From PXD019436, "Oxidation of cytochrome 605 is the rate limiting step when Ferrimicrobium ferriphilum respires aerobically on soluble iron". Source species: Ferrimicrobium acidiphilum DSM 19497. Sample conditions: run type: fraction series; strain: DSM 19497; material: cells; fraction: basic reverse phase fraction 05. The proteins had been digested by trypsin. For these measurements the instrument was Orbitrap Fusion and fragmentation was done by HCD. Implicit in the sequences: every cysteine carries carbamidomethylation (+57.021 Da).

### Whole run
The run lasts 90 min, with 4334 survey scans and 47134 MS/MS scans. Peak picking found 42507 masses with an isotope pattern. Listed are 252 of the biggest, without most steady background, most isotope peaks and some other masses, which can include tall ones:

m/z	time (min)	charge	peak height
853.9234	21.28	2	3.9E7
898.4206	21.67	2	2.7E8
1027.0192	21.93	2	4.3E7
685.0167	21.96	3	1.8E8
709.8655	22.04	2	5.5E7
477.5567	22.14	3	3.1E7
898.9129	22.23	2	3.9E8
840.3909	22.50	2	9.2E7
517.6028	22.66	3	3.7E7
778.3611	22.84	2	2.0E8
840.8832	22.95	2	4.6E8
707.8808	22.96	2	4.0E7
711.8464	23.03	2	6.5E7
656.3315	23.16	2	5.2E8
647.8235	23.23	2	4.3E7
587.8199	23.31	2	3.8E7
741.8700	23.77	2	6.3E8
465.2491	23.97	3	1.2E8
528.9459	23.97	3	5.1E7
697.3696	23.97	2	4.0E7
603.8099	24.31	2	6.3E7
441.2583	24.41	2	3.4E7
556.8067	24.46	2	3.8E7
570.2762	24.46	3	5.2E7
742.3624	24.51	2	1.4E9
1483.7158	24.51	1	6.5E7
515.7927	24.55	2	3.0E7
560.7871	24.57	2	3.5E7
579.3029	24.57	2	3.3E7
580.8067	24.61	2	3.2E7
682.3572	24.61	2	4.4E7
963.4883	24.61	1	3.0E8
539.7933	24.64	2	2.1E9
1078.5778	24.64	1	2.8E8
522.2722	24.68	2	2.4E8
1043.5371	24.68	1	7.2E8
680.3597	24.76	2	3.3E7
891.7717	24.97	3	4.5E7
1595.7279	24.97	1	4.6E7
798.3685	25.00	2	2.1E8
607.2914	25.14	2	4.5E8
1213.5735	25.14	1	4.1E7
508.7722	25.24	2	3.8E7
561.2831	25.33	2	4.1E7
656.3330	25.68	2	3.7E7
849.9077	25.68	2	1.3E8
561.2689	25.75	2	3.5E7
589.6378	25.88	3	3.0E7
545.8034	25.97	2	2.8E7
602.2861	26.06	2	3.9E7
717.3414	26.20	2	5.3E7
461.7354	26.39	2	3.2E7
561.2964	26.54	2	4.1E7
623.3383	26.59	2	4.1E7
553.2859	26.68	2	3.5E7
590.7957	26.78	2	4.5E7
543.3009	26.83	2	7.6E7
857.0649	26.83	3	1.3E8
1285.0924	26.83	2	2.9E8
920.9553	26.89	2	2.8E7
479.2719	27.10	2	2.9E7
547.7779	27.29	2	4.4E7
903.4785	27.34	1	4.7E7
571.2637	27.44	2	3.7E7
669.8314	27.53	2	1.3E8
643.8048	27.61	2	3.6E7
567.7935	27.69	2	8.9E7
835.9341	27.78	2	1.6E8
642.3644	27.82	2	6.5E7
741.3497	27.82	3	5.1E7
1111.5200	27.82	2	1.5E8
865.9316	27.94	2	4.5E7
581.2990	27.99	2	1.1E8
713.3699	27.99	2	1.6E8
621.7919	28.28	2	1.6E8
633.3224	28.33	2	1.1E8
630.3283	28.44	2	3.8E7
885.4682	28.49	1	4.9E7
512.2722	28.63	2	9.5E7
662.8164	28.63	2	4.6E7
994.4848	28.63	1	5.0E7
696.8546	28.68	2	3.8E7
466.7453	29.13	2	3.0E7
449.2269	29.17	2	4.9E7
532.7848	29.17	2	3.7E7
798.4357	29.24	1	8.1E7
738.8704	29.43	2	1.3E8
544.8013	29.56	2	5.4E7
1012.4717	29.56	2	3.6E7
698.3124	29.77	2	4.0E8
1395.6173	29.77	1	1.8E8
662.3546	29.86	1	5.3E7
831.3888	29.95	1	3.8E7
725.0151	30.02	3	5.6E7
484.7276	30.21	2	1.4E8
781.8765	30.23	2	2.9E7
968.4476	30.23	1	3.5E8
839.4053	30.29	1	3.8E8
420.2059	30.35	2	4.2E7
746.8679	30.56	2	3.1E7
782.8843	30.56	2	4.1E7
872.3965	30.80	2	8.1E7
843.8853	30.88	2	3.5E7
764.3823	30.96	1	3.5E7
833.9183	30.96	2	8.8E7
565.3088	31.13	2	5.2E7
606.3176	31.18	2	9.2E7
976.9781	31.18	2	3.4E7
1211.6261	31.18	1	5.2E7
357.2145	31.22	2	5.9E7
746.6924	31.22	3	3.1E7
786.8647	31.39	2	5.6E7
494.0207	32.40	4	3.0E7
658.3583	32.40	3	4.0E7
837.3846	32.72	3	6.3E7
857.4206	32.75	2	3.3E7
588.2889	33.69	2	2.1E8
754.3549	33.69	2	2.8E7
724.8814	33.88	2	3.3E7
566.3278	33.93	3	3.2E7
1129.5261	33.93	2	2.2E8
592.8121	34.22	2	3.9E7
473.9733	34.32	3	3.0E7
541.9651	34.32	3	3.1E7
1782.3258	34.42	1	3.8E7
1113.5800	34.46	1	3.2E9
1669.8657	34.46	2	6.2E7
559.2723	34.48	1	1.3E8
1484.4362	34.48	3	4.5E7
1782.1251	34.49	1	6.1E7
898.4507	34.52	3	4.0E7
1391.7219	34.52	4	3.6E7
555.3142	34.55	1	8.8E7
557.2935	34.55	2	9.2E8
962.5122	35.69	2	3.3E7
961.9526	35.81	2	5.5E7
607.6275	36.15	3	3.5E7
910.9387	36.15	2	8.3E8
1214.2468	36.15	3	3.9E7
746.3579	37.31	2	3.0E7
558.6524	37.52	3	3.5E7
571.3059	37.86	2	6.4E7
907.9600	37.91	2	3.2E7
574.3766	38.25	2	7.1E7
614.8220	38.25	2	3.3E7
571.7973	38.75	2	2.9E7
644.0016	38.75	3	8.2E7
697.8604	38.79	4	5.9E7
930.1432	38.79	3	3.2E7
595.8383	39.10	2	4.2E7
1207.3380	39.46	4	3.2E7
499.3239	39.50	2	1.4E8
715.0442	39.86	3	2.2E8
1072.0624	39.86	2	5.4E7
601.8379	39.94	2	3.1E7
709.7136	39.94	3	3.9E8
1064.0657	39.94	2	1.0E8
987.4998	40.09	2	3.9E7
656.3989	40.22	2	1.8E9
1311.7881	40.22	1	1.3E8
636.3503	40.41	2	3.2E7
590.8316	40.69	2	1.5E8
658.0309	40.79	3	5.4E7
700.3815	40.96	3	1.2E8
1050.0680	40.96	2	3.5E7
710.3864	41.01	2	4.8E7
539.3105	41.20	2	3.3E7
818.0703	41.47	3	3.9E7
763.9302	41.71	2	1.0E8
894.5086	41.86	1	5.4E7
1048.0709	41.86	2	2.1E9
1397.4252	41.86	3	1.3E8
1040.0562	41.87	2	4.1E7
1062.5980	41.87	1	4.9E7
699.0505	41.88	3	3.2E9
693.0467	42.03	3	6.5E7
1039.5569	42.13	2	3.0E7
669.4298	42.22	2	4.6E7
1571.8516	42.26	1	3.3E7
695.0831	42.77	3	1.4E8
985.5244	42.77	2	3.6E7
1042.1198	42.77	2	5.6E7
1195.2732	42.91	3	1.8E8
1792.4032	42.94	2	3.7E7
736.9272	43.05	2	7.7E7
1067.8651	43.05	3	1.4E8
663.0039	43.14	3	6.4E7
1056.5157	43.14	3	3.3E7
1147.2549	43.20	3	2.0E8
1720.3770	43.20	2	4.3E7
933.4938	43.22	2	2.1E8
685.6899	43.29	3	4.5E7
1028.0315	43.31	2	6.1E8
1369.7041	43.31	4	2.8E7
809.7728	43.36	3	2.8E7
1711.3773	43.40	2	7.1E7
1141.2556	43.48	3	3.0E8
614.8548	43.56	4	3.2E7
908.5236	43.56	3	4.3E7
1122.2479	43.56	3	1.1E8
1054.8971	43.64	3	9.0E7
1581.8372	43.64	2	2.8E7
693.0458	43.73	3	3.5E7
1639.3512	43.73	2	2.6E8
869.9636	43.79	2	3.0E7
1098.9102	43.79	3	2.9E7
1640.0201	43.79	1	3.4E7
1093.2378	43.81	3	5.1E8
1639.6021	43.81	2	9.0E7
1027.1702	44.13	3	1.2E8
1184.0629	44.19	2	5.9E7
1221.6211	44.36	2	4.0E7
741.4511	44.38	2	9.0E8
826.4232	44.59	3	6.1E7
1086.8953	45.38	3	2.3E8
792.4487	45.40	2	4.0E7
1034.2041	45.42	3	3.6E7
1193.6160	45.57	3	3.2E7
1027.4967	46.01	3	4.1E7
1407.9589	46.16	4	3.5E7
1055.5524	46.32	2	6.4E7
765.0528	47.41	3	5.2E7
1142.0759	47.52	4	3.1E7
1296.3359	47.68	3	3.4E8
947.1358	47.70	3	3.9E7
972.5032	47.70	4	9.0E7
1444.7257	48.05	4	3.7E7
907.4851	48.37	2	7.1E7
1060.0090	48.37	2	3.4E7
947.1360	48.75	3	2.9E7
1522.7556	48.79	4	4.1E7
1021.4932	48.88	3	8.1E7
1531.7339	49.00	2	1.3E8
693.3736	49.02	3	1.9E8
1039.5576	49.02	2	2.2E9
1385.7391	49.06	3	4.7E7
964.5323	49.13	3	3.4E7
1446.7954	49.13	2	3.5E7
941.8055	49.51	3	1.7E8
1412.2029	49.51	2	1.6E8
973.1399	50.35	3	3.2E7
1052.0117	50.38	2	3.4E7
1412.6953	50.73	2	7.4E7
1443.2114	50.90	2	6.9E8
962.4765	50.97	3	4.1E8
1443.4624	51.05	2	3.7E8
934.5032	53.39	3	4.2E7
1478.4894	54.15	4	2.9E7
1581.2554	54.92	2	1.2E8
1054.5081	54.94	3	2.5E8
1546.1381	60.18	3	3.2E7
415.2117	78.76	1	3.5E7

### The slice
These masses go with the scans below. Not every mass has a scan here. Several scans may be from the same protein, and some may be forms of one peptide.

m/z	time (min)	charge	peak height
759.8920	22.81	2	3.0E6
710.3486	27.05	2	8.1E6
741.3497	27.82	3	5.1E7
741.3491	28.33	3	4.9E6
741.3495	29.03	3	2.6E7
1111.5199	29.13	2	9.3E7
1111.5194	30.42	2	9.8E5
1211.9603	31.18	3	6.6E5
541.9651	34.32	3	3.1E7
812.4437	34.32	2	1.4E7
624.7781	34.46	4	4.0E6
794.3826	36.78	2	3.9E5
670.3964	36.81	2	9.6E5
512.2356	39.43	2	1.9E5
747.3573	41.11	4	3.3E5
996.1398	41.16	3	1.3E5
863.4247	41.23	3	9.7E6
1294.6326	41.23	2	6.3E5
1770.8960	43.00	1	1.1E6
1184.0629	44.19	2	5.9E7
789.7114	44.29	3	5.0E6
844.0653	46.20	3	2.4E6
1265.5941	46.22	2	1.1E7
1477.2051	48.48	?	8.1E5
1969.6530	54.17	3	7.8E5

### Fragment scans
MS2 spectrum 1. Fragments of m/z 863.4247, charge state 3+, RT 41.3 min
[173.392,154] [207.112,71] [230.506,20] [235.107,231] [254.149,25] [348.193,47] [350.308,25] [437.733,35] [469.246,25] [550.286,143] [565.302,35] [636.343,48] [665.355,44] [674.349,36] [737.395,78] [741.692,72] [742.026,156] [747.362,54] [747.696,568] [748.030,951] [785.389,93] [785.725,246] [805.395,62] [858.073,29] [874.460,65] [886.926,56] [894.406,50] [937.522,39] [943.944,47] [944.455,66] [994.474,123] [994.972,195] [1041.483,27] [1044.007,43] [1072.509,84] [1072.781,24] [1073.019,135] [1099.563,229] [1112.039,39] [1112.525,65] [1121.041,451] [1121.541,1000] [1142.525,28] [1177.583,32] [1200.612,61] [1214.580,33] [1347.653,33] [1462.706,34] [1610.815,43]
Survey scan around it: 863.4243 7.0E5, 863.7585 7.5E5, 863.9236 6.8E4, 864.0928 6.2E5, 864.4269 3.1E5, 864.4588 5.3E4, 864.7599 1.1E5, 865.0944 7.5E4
Explained peaks: 1121.541 is y20++ M+1, 748.030 is y20+++ M+1, 747.696 is y20+++, 1121.041 is y20++, 785.725 is y21+++ M+1, 235.107 is b2, 1099.563 is y10, 994.972 is y17++ M+1, 550.286 is y10++, 1073.019 is y19++ M+1, 994.474 is y17++, 785.389 is y21+++, 1072.509 is y19++, 737.395 is y7, 207.112 is a2, 874.460 is y8, 1112.525 is y20-NH3++, 805.395 is y14++, 1200.612 is y11, 886.926 is y15++, 636.343 is y6, 943.944 is y16++, 348.193 is b3, 1044.007 is y18++, 1112.039 is y20-H2O++, 674.349 is y12++, 437.733 is y8++, 565.302 is y5, 1462.706 is y13, 1177.583 is y21++, 254.149 is int PGV
Best match: YALPGVTNYFDFTPQHTASFVGR (very strong)

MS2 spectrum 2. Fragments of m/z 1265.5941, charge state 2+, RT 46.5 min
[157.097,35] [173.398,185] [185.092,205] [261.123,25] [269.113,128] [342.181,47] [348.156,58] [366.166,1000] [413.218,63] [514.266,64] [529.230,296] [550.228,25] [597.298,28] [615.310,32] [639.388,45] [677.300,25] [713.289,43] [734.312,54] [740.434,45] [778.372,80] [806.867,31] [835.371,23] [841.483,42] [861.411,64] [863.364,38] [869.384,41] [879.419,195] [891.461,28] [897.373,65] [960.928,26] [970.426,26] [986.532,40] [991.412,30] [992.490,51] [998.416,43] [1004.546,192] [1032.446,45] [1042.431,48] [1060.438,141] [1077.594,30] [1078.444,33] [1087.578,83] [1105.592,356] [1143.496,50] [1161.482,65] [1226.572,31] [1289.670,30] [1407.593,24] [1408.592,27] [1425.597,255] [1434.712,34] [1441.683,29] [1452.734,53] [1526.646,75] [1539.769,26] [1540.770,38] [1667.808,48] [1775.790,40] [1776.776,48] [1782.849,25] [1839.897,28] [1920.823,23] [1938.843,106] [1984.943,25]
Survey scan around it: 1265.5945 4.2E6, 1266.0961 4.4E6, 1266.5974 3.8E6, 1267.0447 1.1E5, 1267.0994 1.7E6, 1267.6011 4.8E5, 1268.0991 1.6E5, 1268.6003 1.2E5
Explained peaks: 366.166 is y3, 1105.592 is b10, 529.230 is y4, 1425.597 is y14, 185.092 is int PS, 1004.546 is b9, 1060.438 is y11-H2O, 269.113 is y2, 1087.578 is b10-H2O, 1526.646 is y15, 514.266 is int PPFAT, 413.218 is int PPFA, 348.156 is y3-H2O, 1452.734 is b13, 342.181 is int PPF, 740.434 is b7, 639.388 is b6, 841.483 is b8, 986.532 is b9-H2O, 863.364 is y8, 1540.770 is b14 M+1, 157.097 is int PS-CO, 1434.712 is b13-H2O, 1078.444 is y11, 615.310 is int PPFATT, 991.412 is y10, 1077.594 is a10, 1289.670 is b12, 1408.592 is y14-H2O M+1, 1539.769 is b14, 261.123 is int YP, 1407.593 is y14-H2O
Best match: LLPPFATTYTPSYSGAGGGYYPSY (very strong)

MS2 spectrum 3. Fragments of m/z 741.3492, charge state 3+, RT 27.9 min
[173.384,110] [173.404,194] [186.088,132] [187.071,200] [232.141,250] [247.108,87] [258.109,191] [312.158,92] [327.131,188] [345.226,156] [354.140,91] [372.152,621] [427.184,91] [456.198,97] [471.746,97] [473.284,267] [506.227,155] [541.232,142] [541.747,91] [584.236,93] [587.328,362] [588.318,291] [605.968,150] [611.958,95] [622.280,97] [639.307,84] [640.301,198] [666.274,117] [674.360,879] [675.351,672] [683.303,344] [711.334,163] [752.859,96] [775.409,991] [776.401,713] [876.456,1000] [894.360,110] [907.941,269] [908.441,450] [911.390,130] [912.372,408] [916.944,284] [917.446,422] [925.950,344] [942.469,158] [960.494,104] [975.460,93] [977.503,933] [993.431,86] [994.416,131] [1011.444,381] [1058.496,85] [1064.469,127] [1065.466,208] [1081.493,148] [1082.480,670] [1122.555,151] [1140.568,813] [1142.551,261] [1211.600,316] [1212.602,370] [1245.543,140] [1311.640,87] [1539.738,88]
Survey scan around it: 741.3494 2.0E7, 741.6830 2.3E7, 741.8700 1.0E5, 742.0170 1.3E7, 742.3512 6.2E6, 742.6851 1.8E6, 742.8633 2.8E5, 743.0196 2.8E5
Explained peaks: 876.456 is y8, 775.409 is y7, 977.503 is y9, 674.360 is y6, 1140.568 is y10, 1082.480 is b11, 372.152 is b4, 917.446 is y17-H2O++ M+1, 912.372 is b9, 1011.444 is b10, 1212.602 is y11 M+1, 587.328 is y5, 683.303 is b7, 925.950 is y17++, 1211.600 is y11, 916.944 is y17-H2O++, 473.284 is y4, 232.141 is y2, 187.071 is b2, 258.109 is b3, 327.131 is int NPD, 345.226 is y3, 1122.555 is y10-H2O, 1245.543 is b12, 186.088 is int AN, 994.416 is b10-NH3, 1064.469 is b11-H2O, 666.274 is b7-NH3, 894.360 is b9-H2O, 584.236 is b6, 312.158 is int PDV, 427.184 is int PDVN[Deamidated], 354.140 is b4-H2O, 1539.738 is y14, 993.431 is b10-H2O
Best match: ADANPDVN[Deamidated]NVAYTTTSNQLGR (weak); ADANPDVNN[Deamidated]VAYTTTSNQLGR (very weak)
These differ only in where the modification sits.

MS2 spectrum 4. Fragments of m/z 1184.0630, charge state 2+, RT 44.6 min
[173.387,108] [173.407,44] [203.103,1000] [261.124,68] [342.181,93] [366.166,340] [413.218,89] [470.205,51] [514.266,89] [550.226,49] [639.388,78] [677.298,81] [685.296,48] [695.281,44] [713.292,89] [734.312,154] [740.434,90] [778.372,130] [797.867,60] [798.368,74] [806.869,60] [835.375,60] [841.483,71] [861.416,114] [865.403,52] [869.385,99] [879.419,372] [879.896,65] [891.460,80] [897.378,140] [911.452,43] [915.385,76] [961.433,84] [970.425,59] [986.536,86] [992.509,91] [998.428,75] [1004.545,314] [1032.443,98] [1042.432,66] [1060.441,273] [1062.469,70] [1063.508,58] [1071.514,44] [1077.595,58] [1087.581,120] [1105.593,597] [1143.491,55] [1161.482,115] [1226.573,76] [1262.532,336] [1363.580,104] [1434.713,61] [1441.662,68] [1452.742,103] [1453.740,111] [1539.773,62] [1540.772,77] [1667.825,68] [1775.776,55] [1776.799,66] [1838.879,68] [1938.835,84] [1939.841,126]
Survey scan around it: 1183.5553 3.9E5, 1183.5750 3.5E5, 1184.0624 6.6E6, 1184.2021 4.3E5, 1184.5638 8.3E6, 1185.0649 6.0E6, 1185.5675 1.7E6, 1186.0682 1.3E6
Compared with scan 2, this peptide measures about 163.06 Da lighter. Recurring here: that scan's b6, b7, b8, b9, b10, b13 and b14. Shifted by that mass: that scan's y3 to 203.103 (y2 here), y4 to 366.166 (y3 here), y11 to 915.385 (y10 here), y14 to 1262.532 (y13 here), y15 to 1363.580 (y14 here).
Explained peaks: 203.103 is y2, 1105.593 is b10, 366.166 is y3, 1262.532 is y13, 1004.545 is b9, 1060.441 is y11-H2O, 897.378 is y10-H2O, 1087.581 is b10-H2O, 1453.740 is b13 M+1, 1363.580 is y14, 1452.742 is b13, 342.181 is int PPF, 740.434 is b7, 514.266 is int PPFAT, 413.218 is int PPFA, 986.536 is b9-H2O, 639.388 is b6, 1540.772 is b14 M+1, 915.385 is y10, 841.483 is b8, 261.124 is int YP, 1667.825 is b16, 1539.773 is b14, 1077.595 is a10
Best match: LLPPFATTYTPSYSGAGGGYYPS (very strong)

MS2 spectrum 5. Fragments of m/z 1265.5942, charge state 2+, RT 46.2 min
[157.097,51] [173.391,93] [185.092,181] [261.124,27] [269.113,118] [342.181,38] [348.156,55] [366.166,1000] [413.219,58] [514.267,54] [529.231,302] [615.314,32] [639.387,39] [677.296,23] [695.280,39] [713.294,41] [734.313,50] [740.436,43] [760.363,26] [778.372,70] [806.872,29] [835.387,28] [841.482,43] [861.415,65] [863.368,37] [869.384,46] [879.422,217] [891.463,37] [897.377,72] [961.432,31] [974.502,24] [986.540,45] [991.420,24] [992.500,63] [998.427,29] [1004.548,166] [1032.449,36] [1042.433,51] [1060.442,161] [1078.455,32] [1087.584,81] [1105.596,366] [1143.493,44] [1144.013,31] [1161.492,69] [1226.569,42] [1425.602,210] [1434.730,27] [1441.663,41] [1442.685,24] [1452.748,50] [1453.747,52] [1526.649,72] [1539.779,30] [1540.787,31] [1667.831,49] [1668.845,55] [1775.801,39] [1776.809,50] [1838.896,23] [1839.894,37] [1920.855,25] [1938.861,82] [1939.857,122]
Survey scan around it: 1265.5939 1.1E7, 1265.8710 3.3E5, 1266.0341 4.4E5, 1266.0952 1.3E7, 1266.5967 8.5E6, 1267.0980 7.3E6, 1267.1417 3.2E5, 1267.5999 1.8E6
Same precursor as scan 2 and at about the same time. Shared peaks include scan 2's y2, y3, y4, y8, y10, y11, y14 and y15.
Explained peaks: 366.166 is y3, 1105.596 is b10, 529.231 is y4, 1425.602 is y14, 185.092 is int PS, 1004.548 is b9, 1060.442 is y11-H2O, 269.113 is y2, 1087.584 is b10-H2O, 1526.649 is y15, 413.219 is int PPFA, 1668.845 is b16 M+1, 348.156 is y3-H2O, 514.267 is int PPFAT, 1453.747 is b13 M+1, 157.097 is int PS-CO, 1452.748 is b13, 1667.831 is b16, 986.540 is b9-H2O, 841.482 is b8, 740.436 is b7, 639.387 is b6, 342.181 is int PPF, 1839.894 is b19 M+1, 863.368 is y8, 615.314 is int PPFATT, 1078.455 is y11, 1540.787 is b14 M+1, 1539.779 is b14, 261.124 is int YP, 1434.730 is b13-H2O, 991.420 is y10, 1838.896 is b19
Best match: LLPPFATTYTPSYSGAGGGYYPSY (very strong)

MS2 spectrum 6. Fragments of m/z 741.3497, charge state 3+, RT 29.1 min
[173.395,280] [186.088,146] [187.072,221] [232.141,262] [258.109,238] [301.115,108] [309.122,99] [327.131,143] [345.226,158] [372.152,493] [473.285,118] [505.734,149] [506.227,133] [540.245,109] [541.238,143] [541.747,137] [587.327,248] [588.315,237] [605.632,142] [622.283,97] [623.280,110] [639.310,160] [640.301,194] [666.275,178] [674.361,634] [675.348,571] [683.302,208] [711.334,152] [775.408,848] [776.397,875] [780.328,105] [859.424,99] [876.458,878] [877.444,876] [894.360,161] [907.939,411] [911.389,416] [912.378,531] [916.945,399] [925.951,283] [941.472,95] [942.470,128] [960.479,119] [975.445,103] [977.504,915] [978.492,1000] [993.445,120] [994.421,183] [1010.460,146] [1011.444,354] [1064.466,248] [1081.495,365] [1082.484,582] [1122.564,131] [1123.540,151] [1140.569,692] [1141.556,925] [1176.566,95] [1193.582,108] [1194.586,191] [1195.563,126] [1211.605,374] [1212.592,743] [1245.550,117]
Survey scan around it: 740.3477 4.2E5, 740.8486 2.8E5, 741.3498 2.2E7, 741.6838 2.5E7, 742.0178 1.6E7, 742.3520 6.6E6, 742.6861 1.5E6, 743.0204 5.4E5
Explained peaks: 977.504 is y9, 876.458 is y8, 775.408 is y7, 1140.569 is y10, 674.361 is y6, 1082.484 is b11, 912.378 is b9, 372.152 is b4, 916.945 is y17-H2O++, 1211.605 is y11, 1011.444 is b10, 925.951 is y17++, 232.141 is y2, 1064.466 is b11-H2O, 587.327 is y5, 258.109 is b3, 187.072 is b2, 683.302 is b7, 1194.586 is y11-NH3, 994.421 is b10-NH3, 666.275 is b7-NH3, 894.360 is b9-H2O, 345.226 is y3, 1123.540 is y10-NH3, 186.088 is int AN, 327.131 is int NPD, 1122.564 is y10-H2O, 960.479 is y9-NH3, 473.285 is y4, 1245.550 is b12, 301.115 is int DAN, 859.424 is y8-NH3
Best match: ADANPDVN[Deamidated]NVAYTTTSNQLGR (weak); ADANPDVNN[Deamidated]VAYTTTSNQLGR (very weak); ADANPDVNNVAYTTTSN[Deamidated]QLGR (very weak)
These differ only in where the modification sits.

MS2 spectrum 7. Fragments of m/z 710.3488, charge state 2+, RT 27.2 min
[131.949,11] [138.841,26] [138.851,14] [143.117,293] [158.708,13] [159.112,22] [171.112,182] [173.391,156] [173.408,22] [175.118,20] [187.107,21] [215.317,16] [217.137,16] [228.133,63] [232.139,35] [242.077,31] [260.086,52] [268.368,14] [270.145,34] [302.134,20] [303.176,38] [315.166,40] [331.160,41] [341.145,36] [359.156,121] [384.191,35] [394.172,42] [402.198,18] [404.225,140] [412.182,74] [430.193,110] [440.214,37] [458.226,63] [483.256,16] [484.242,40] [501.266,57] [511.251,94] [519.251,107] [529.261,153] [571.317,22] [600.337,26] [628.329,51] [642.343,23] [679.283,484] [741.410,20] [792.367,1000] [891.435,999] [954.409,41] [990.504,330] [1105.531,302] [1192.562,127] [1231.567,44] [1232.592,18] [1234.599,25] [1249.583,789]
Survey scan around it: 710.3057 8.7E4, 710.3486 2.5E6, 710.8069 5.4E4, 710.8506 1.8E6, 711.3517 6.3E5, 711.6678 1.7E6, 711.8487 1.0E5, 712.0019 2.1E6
Explained peaks: 792.367 is y7, 891.435 is y8, 1249.583 is y12, 679.283 is y6, 990.504 is y9, 1105.531 is y10, 143.117 is a2, 171.112 is b2, 529.261 is b6, 404.225 is y4, 1192.562 is y11, 359.156 is int VGSD, 430.193 is b5, 519.251 is y5, 511.251 is b6-H2O, 412.182 is b5-H2O, 228.133 is b3, 501.266 is a6, 260.086 is int GSD, 628.329 is b7, 1231.567 is y12-H2O, 315.166 is b4, 303.176 is y3, 232.139 is y2, 242.077 is int GSD-H2O, 600.337 is a7, 175.118 is y1, 741.410 is b8, 302.134 is int SDV, 402.198 is a5
Best match: AVGSDVVLCDTAGR (very strong)

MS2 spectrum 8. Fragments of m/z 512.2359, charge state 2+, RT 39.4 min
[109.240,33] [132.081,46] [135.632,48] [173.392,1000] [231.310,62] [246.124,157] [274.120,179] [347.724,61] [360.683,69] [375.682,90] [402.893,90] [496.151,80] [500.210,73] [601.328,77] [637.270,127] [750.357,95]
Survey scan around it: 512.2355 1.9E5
Explained peaks: 274.120 is b2, 246.124 is a2, 637.270 is y6, 750.357 is y7, 375.682 is y7++, 500.210 is y5
Best match: SWIHSHQ[Deamidated]GA (moderate)

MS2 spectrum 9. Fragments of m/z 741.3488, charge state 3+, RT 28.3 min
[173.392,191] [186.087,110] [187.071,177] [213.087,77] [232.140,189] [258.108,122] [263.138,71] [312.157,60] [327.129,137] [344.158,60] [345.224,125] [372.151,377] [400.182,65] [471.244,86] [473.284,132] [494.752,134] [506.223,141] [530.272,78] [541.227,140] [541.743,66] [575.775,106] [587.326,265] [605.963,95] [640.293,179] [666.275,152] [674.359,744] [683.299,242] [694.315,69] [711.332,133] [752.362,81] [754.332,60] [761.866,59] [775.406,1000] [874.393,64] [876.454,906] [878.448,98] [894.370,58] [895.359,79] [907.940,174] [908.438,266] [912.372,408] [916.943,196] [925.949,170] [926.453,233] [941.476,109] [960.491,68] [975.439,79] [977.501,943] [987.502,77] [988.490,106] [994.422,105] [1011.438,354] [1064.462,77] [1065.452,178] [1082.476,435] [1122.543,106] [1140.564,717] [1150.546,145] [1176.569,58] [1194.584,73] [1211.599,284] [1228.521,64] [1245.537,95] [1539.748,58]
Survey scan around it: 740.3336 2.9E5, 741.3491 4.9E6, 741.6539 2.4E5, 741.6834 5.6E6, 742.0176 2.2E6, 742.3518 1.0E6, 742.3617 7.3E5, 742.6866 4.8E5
Explained peaks: 775.406 is y7, 977.501 is y9, 876.454 is y8, 674.359 is y6, 1140.564 is y10, 1082.476 is b11, 912.372 is b9, 372.151 is b4, 1011.438 is b10, 1211.599 is y11, 587.326 is y5, 683.299 is b7, 926.453 is y17++ M+1, 916.943 is y17-H2O++, 232.140 is y2, 640.293 is int PDVN[Deamidated]NV, 1065.452 is b11-NH3, 187.071 is b2, 925.949 is y17++, 666.275 is b7-NH3, 541.227 is int PDVN[Deamidated]N, 327.129 is int NPD, 473.284 is y4, 345.224 is y3, 258.108 is b3, 186.087 is int AN, 1122.543 is y10-H2O, 1245.537 is b12, 213.087 is int PD, 1064.462 is b11-H2O, 1194.584 is y11-NH3, 400.182 is int N[Deamidated]NVA, 1228.521 is b12-NH3, 344.158 is a4, 312.157 is int PDV, 761.866 is y14-NH3++, 1539.748 is y14
Best match: ADANPDVN[Deamidated]NVAYTTTSNQLGR (moderate); ADANPDVNN[Deamidated]VAYTTTSNQLGR (very weak)
These differ only in where the modification sits.

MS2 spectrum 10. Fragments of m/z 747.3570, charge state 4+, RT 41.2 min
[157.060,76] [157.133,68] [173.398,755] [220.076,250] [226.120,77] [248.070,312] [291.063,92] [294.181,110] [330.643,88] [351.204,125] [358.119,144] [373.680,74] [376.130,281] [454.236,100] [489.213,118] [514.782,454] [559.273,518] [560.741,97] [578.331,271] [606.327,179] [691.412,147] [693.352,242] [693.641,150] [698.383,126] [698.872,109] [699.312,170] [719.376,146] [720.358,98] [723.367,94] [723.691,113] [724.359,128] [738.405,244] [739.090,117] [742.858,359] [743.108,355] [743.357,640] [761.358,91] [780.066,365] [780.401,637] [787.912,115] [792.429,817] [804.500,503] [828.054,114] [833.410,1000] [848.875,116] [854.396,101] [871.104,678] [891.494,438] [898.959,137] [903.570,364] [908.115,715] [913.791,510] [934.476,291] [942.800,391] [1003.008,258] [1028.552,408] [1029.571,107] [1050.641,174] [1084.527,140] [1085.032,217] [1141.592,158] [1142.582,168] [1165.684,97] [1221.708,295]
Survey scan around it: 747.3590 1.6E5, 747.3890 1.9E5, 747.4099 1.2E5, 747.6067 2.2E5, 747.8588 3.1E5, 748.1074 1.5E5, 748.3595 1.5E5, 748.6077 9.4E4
Explained peaks: 833.410 is y21+++, 792.429 is y7, 871.104 is y22+++, 743.357 is precursor-NH3++++ M+1, 780.401 is y20+++ M+1, 913.791 is y23+++, 514.782 is y9++, 891.494 is y8, 1028.552 is y9, 942.800 is y24+++, 780.066 is y20+++, 742.858 is precursor-H2O++++, 743.108 is precursor-NH3++++, 248.070 is b2, 934.476 is y16++, 376.130 is b3, 1003.008 is y17++, 220.076 is a2, 693.352 is y6, 1085.032 is y18++ M+1, 606.327 is y5, 699.312 is b17+++, 719.376 is y12++, 358.119 is b3-H2O, 1084.527 is y18++, 898.959 is y15++, 489.213 is b4, 848.875 is b14++, 294.181 is y2, 723.367 is y18+++
Best match: CSQLCGLYHADMLFYVHVVSPSQFK (very strong)

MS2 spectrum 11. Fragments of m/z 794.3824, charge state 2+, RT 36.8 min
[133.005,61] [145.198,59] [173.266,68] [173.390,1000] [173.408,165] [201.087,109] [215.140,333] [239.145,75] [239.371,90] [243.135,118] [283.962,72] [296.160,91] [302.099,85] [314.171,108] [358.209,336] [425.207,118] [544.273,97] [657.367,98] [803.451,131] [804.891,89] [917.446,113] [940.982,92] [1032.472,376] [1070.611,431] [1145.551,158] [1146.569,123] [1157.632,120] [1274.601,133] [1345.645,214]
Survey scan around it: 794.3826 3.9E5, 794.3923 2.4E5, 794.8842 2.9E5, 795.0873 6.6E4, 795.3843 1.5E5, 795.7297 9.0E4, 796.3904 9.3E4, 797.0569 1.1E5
Explained peaks: 1032.472 is y9, 358.209 is y3, 215.140 is a2, 1345.645 is y12, 1145.551 is y10, 1274.601 is y11, 243.135 is b2, 425.207 is b4-H2O, 917.446 is y8, 201.087 is int AE, 314.171 is b3, 657.367 is y6, 544.273 is y5, 296.160 is b3-H2O
Best match: EIAELDQ[Deamidated]MLADPNK (strong)

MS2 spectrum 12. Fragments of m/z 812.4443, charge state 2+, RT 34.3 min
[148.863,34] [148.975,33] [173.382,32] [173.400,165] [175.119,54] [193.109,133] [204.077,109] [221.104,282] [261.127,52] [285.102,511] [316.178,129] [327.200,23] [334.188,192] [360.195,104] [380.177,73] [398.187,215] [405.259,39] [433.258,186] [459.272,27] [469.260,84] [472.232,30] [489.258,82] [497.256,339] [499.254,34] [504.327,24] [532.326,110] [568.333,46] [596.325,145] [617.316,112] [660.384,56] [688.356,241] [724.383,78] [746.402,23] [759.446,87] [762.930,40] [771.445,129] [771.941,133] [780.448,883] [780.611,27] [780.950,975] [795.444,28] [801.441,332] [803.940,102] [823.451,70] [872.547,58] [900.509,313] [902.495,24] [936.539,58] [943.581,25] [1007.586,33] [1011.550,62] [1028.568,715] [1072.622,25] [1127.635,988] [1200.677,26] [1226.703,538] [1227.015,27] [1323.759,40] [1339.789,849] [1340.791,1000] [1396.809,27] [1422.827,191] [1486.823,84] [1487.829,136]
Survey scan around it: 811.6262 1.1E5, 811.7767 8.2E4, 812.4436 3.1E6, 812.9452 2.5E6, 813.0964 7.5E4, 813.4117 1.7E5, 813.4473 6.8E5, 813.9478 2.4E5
Explained peaks: 1340.791 is y11 M+1, 1127.635 is y9, 780.950 is precursor-CH4SO++ M+1, 780.448 is precursor-CH4SO++, 1339.789 is y11, 1028.568 is y8, 1226.703 is y10, 285.102 is b2, 497.256 is b4, 801.441 is y6, 900.509 is y7, 221.104 is b2-CH4SO, 688.356 is y5, 398.187 is b3, 334.188 is b3-CH4SO, 1422.827 is y12-CH4SO, 433.258 is b4-CH4SO, 596.325 is b5, 1487.829 is y12 M+1, 617.316 is y4, 532.326 is b5-CH4SO, 360.195 is int M[Oxidation]LV, 803.940 is precursor-NH3++, 1486.823 is y12, 469.260 is a4, 489.258 is y3, 724.383 is b6, 380.177 is b3-H2O, 823.451 is b7, 936.539 is b8, 660.384 is b6-CH4SO, 175.119 is y1, 261.127 is int M[Oxidation]L, 568.333 is a5, 472.232 is y3-NH3, 943.581 is b9-CH4SO
Best match: HM[Oxidation]LVVQVIAQQWR (very strong)

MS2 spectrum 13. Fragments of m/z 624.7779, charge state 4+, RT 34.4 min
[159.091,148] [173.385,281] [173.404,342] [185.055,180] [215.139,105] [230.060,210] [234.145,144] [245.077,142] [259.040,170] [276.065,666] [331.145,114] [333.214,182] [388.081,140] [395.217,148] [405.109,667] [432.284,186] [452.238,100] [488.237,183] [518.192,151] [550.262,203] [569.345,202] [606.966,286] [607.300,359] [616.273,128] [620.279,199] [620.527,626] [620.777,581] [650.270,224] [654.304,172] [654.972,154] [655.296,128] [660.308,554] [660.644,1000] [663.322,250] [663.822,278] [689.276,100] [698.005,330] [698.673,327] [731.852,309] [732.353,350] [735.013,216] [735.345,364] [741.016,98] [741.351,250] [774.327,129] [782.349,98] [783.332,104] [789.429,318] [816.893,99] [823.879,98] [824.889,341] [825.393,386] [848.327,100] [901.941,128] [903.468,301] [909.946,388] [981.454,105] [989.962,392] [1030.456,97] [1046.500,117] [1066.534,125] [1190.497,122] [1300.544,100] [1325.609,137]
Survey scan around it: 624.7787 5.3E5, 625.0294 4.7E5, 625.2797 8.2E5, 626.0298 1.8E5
Explained peaks: 660.644 is y17+++ M+1, 405.109 is b3, 276.065 is b2, 620.527 is precursor-NH3++++, 620.777 is precursor-NH3++++ M+1, 660.308 is y17+++, 989.962 is y17++, 909.946 is y16++, 825.393 is y14++ M+1, 607.300 is y16+++ M+1, 732.353 is y13++ M+1, 824.889 is y14++, 698.005 is y18+++, 789.429 is y7, 731.852 is y13++, 903.468 is y8, 606.966 is y16+++, 663.822 is y12++ M+1, 663.322 is y12++, 741.351 is y19+++ M+1, 650.270 is b11++, 550.262 is y14+++, 569.345 is y5, 620.279 is precursor-H2O++++, 432.284 is y4, 488.237 is y13+++, 333.214 is y3, 654.304 is y12-H2O++, 518.192 is b4, 159.091 is imm(W), 395.217 is y7++, 234.145 is y2, 245.077 is int DE, 1066.534 is y9, 1046.500 is y18++, 331.145 is int LCG, 981.454 is y17-NH3++, 452.238 is y8++, 848.327 is b7, 741.016 is y19+++
Best match: CDELCGIWHGAMYNYGHVVSK (very strong)

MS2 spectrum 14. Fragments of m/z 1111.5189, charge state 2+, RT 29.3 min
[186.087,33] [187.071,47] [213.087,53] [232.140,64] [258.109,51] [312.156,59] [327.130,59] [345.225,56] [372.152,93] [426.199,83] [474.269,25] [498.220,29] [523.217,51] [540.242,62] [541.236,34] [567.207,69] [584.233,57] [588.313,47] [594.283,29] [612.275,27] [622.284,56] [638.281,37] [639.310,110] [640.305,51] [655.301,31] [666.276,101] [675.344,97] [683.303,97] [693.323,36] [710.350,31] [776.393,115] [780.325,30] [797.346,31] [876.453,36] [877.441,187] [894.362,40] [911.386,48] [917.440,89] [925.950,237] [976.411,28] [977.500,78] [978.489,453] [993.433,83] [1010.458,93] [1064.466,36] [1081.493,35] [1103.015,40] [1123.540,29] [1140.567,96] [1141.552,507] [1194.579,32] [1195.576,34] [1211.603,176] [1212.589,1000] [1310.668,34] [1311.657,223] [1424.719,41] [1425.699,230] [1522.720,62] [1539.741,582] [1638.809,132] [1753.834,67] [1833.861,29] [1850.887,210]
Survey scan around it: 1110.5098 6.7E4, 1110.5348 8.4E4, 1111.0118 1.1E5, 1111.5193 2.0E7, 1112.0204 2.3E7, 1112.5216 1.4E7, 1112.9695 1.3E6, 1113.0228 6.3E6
Explained peaks: 1212.589 is y11, 1539.741 is y14, 1141.552 is y10, 978.489 is y9, 925.950 is y17++, 1425.699 is y13, 1311.657 is y12, 1850.887 is y17, 877.441 is y8, 1638.809 is y15, 776.393 is y7, 639.310 is int PDVNNV, 666.276 is b7-NH3, 675.344 is y6, 683.303 is b7, 1010.458 is b10, 372.152 is b4, 917.440 is y17-NH3++, 993.433 is b10-NH3, 426.199 is int NPDV, 567.207 is b6-NH3, 1753.834 is y16, 232.140 is y2, 1522.720 is y14-NH3, 540.242 is int PDVNN, 327.130 is int NPD, 312.156 is int PDV, 584.233 is b6, 345.225 is y3, 213.087 is int PD, 258.109 is b3, 911.386 is b9, 187.071 is b2, 588.313 is y5, 894.362 is b9-NH3, 1103.015 is precursor-NH3++, 1064.466 is b11-NH3, 1081.493 is b11, 1195.576 is y11-H2O M+1, 186.087 is int AN, 1194.579 is y11-H2O, 655.301 is a7, 797.346 is b8, 780.325 is b8-NH3, 1833.861 is y17-NH3, 1123.540 is y10-H2O, 474.269 is y4
Best match: ADANPDVNNVAYTTTSNQ[Deamidated]LGR (strong)

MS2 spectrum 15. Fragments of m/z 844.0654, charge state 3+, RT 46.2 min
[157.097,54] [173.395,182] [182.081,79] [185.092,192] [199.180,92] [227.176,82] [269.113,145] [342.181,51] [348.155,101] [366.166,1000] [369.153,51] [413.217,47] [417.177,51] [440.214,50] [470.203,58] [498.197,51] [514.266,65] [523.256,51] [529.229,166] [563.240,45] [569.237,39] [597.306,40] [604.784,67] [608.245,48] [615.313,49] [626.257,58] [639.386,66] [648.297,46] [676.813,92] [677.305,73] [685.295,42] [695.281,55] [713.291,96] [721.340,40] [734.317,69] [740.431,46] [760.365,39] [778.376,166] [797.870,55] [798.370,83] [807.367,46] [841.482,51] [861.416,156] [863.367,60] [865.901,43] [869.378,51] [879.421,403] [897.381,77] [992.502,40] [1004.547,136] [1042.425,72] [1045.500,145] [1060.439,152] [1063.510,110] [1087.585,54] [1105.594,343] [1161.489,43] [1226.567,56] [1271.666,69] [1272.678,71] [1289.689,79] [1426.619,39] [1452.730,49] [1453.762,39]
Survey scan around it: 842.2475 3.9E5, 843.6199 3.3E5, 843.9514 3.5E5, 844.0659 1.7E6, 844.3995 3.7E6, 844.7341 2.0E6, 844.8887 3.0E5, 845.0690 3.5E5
Same neutral mass as scan 5, at another charge and at about the same time. Shared peaks include that scan's b7, b8, b9, b10, b13, y2, y3 and y4.
Explained peaks: 366.166 is y3, 1105.594 is b10, 185.092 is int PS, 529.229 is y4, 1060.439 is y11-H2O, 269.113 is y2, 1004.547 is b9, 348.155 is y3-H2O, 199.180 is a2, 227.176 is b2, 1289.689 is b12, 182.081 is y1, 1272.678 is b12-H2O M+1, 1271.666 is b12-H2O, 639.386 is b6, 514.266 is int PPFAT, 157.097 is int PS-CO, 1087.585 is b10-H2O, 841.482 is b8, 342.181 is int PPF, 1452.730 is b13, 615.313 is int PPFATT, 413.217 is int PPFA, 740.431 is b7
Best match: LLPPFATTYTPSYSGAGGGYYPSY (very strong)

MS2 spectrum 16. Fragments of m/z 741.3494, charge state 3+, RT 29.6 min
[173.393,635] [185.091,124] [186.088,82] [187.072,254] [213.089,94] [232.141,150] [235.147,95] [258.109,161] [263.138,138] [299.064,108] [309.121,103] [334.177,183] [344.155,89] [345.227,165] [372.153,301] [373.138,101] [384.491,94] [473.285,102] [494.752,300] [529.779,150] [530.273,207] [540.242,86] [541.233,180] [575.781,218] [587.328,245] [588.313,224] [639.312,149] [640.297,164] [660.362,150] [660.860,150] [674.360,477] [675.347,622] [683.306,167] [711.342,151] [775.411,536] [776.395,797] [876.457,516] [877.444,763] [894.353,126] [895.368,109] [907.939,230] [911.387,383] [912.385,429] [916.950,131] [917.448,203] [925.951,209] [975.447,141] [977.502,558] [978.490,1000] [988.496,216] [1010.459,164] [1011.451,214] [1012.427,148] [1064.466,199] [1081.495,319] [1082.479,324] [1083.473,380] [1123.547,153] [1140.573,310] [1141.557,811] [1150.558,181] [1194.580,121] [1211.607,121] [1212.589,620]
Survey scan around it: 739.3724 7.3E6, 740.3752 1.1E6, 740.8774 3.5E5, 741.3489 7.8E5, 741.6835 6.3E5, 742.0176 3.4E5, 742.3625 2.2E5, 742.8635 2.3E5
Same neutral mass as scan 14, in a different charge state and at about the same time. A modification may sit on another residue here, which would move the fragments between the two sites. The peaks in common include scan 14's y5, y6, y7, y8, y9, y10, y11 and y17++.
Explained peaks: 978.490 is y9, 1141.557 is y10, 776.395 is y7, 877.444 is y8, 675.347 is y6, 1212.589 is y11, 912.385 is b9 M+1, 911.387 is b9, 1081.495 is b11, 372.153 is b4, 187.072 is b2, 588.313 is y5, 925.951 is y17++, 917.448 is y17-H2O++ M+1, 1064.466 is b11-NH3, 334.177 is int VAY, 683.306 is b7, 345.227 is y3, 1010.459 is b10, 258.109 is b3, 1123.547 is y10-H2O, 232.141 is y2, 639.312 is int PDVNNV, 916.950 is y17-H2O++, 185.091 is int PD-CO, 1194.580 is y11-H2O, 473.285 is y4, 213.089 is int PD, 540.242 is int PDVNN, 186.088 is int AN
Best match: ADANPDVNNVAYTTTSN[Deamidated]QLGR (moderate); ADANPDVNNVAYTTTSNQ[Deamidated]LGR (very weak)
These differ only in where the modification sits.

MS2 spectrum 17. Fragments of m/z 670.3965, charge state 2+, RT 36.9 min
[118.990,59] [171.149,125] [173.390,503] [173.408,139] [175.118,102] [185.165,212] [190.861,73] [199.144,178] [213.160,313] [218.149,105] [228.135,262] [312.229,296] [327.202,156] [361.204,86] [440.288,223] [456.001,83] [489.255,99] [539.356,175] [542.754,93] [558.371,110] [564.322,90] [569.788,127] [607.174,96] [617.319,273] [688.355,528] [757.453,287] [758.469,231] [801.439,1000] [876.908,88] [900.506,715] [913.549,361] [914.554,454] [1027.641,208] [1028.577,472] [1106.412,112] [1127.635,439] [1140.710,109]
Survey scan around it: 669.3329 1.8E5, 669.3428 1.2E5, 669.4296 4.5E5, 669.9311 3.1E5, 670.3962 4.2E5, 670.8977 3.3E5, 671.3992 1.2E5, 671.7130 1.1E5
Against scan 12, the neutral mass is about 284.10 Da lighter. The peaks in common include scan 12's y1, y3, y4, y5, y6, y7, y8 and y9. Shifted by that mass: scan 12's b4 to 213.160 (b2 here), b5 to 312.229 (b3 here), b6 to 440.288 (b4 here), b7 to 539.356 (b5 here).
Explained peaks: 801.439 is y6, 900.506 is y7, 688.355 is y5, 1028.577 is y8, 1127.635 is y9, 213.160 is b2, 312.229 is b3, 617.319 is y4, 228.135 is int VQ, 440.288 is b4, 185.165 is a2, 199.144 is int VV, 539.356 is b5, 327.202 is int VVQ, 171.149 is int VV-CO, 175.118 is y1, 489.255 is y3, 564.322 is y9++, 361.204 is y2
Best match: LVVQVIAQQWR (very strong)

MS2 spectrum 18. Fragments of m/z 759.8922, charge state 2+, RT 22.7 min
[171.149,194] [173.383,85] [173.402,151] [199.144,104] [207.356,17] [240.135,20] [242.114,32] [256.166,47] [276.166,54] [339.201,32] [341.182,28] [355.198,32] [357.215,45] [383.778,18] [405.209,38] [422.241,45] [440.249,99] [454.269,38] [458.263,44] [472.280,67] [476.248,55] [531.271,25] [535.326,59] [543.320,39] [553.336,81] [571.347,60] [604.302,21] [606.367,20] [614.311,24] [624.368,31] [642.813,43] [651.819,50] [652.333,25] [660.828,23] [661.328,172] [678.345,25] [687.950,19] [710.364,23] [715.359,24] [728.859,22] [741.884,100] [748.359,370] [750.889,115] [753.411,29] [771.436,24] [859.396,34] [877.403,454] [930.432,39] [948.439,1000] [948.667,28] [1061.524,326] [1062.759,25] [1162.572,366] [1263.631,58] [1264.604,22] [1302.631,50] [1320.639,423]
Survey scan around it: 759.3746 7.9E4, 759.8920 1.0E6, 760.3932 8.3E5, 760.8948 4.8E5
Explained peaks: 948.439 is y9, 877.403 is y8, 1320.639 is y13, 748.359 is y7, 1162.572 is y11, 1061.524 is y10, 171.149 is a2, 661.328 is y6, 750.889 is precursor-H2O++, 199.144 is b2, 440.249 is b5-H2O, 553.336 is b6-H2O, 571.347 is b6, 1263.631 is y12, 476.248 is y4, 276.166 is y2, 1302.631 is y13-H2O, 651.819 is y13-H2O++, 256.166 is b3, 357.215 is b4, 458.263 is b5, 930.432 is y9-H2O, 405.209 is y3, 859.396 is y8-H2O, 339.201 is b4-H2O, 624.368 is b7-H2O, 753.411 is b8-H2O, 531.271 is y10++, 771.436 is b8, 660.828 is y13++, 710.364 is y14++, 604.302 is y5
Best match: VVGTTIAQ[Deamidated]SGQAETR (very strong)

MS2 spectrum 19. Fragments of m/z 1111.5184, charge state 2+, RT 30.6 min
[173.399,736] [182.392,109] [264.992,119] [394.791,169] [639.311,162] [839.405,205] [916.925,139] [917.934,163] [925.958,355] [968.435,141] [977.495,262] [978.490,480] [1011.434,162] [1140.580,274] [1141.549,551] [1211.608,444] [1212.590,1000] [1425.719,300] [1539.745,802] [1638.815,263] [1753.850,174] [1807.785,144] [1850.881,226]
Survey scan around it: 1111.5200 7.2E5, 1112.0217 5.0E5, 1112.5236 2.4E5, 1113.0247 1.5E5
Explained peaks: 1212.590 is y11, 1539.745 is y14, 1141.549 is y10, 978.490 is y9, 925.958 is y17++, 1425.719 is y13, 1638.815 is y15, 1850.881 is y17, 1753.850 is y16, 639.311 is int PDVNNV, 916.925 is y17-H2O++
Best match: ADANPDVNNVAYTTTSNQ[Deamidated]LGR (weak); ADANPDVNNVAYTTTSN[Deamidated]QLGR (weak)
These differ only in where the modification sits.

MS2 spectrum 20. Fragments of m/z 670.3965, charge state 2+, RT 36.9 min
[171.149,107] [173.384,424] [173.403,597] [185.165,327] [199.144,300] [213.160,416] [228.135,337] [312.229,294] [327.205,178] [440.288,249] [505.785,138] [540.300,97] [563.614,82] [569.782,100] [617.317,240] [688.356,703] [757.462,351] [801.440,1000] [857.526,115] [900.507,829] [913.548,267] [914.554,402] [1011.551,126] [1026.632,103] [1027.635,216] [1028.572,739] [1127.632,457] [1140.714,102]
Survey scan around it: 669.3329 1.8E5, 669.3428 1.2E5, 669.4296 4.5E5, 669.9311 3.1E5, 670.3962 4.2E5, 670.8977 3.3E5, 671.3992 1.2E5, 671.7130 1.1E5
Same precursor as scan 17 and at about the same time. Shared peaks include scan 17's b3, b4, y4, y5, y6, y7, y8 and y9.
Explained peaks: 801.440 is y6, 900.507 is y7, 1028.572 is y8, 688.356 is y5, 1127.632 is y9, 213.160 is b2, 228.135 is int VQ, 185.165 is a2, 199.144 is int VV, 312.229 is b3, 440.288 is b4, 617.317 is y4, 327.205 is int VVQ, 171.149 is int VV-CO
Best match: LVVQVIAQQWR (very strong)

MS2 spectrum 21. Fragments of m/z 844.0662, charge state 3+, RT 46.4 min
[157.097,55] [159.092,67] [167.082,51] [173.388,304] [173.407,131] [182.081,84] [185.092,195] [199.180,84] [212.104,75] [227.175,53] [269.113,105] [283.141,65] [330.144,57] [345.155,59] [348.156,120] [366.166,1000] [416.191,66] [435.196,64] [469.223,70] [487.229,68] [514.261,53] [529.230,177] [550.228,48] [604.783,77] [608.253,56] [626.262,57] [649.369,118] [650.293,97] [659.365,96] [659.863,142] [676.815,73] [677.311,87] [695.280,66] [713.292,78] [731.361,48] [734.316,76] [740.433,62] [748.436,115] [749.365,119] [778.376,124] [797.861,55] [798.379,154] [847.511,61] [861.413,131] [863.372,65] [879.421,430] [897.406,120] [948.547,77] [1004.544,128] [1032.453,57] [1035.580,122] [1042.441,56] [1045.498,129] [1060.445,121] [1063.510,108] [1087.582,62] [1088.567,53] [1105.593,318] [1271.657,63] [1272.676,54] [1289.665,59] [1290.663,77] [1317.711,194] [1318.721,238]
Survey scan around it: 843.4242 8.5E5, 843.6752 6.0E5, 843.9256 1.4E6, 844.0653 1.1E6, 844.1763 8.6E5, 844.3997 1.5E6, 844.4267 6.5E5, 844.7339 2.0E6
The same precursor as scan 15 and at about the same time. The peaks in common include scan 15's b2, b7, b9, b10, y1, y2, y3 and y4.
Explained peaks: 366.166 is y3, 1105.593 is b10, 529.230 is y4, 1004.544 is b9, 1060.445 is y11-H2O, 348.156 is y3-H2O, 269.113 is y2, 182.081 is y1, 199.180 is a2, 1271.657 is b12-H2O, 740.433 is b7, 1087.582 is b10-H2O, 227.175 is b2
Best match: LLPPFATTYTPSYSGAGGGYYPSY (strong)

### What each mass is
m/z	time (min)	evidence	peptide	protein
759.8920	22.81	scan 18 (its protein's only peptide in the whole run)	VVGTTIAQ[Deamidated]SGQAETR	Uncharacterized protein (A0A0D8FT40) (rests on one peptide)
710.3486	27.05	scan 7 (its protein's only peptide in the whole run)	AVGSDVVLCDTAGR	ftsY (rests on one peptide)
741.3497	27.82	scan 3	ADANPDVN[Deamidated]NVAYTTTSNQLGR (site uncertain)	ctaC2
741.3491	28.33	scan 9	ADANPDVN[Deamidated]NVAYTTTSNQLGR (site uncertain)	ctaC2
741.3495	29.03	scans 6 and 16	ADANPDVNNVAYTTTSN[Deamidated]QLGR (uncertain)	ctaC2, if the peptide is right
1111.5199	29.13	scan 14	ADANPDVNNVAYTTTSNQ[Deamidated]LGR	ctaC2
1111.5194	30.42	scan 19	ADANPDVNNVAYTTTSNQ[Deamidated]LGR (only a guess)	ctaC2, if the peptide is right
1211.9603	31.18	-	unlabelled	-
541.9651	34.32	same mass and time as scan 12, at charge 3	HM[Oxidation]LVVQVIAQQWR	ctaC2
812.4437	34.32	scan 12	HM[Oxidation]LVVQVIAQQWR	ctaC2
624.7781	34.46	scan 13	CDELCGIWHGAMYNYGHVVSK	ctaC2
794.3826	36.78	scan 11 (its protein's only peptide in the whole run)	EIAELDQ[Deamidated]MLADPNK	wbbL3 (rests on one peptide)
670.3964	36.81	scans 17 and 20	LVVQVIAQQWR	ctaC2
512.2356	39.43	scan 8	SWIHSHQ[Deamidated]GA (uncertain)	ctaC1, if the peptide is right
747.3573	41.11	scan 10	CSQLCGLYHADMLFYVHVVSPSQFK	ctaC1
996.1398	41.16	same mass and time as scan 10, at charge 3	CSQLCGLYHADMLFYVHVVSPSQFK	ctaC1
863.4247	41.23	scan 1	YALPGVTNYFDFTPQHTASFVGR	ctaC1
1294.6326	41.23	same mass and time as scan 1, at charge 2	YALPGVTNYFDFTPQHTASFVGR	ctaC1
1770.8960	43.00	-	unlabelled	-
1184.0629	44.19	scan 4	LLPPFATTYTPSYSGAGGGYYPS	ctaC2
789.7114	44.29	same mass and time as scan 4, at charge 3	LLPPFATTYTPSYSGAGGGYYPS	ctaC2
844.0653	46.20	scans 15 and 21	LLPPFATTYTPSYSGAGGGYYPSY	ctaC2
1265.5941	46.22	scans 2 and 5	LLPPFATTYTPSYSGAGGGYYPSY	ctaC2
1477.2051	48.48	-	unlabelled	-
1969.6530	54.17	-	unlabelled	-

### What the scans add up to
- Scans 1 and 10: 2 peptides of Cytochrome c oxidase subunit 2 (ctaC1, A0A0D8FYN9). These scans cover residues 202-249 of its 258 residues. Scan 8 may belong here too.
- Scans 2, 3, 4, 5, 9, 12, 13, 14, 15, 17, 20 and 21: 6 peptides of cytochrome-c oxidase (ctaC2, A0A0D8FR91). These scans cover residues 150-162, 208-228, 233-253 and 273-296 of its 305 residues. Scans 6, 16 and 19 may belong here too.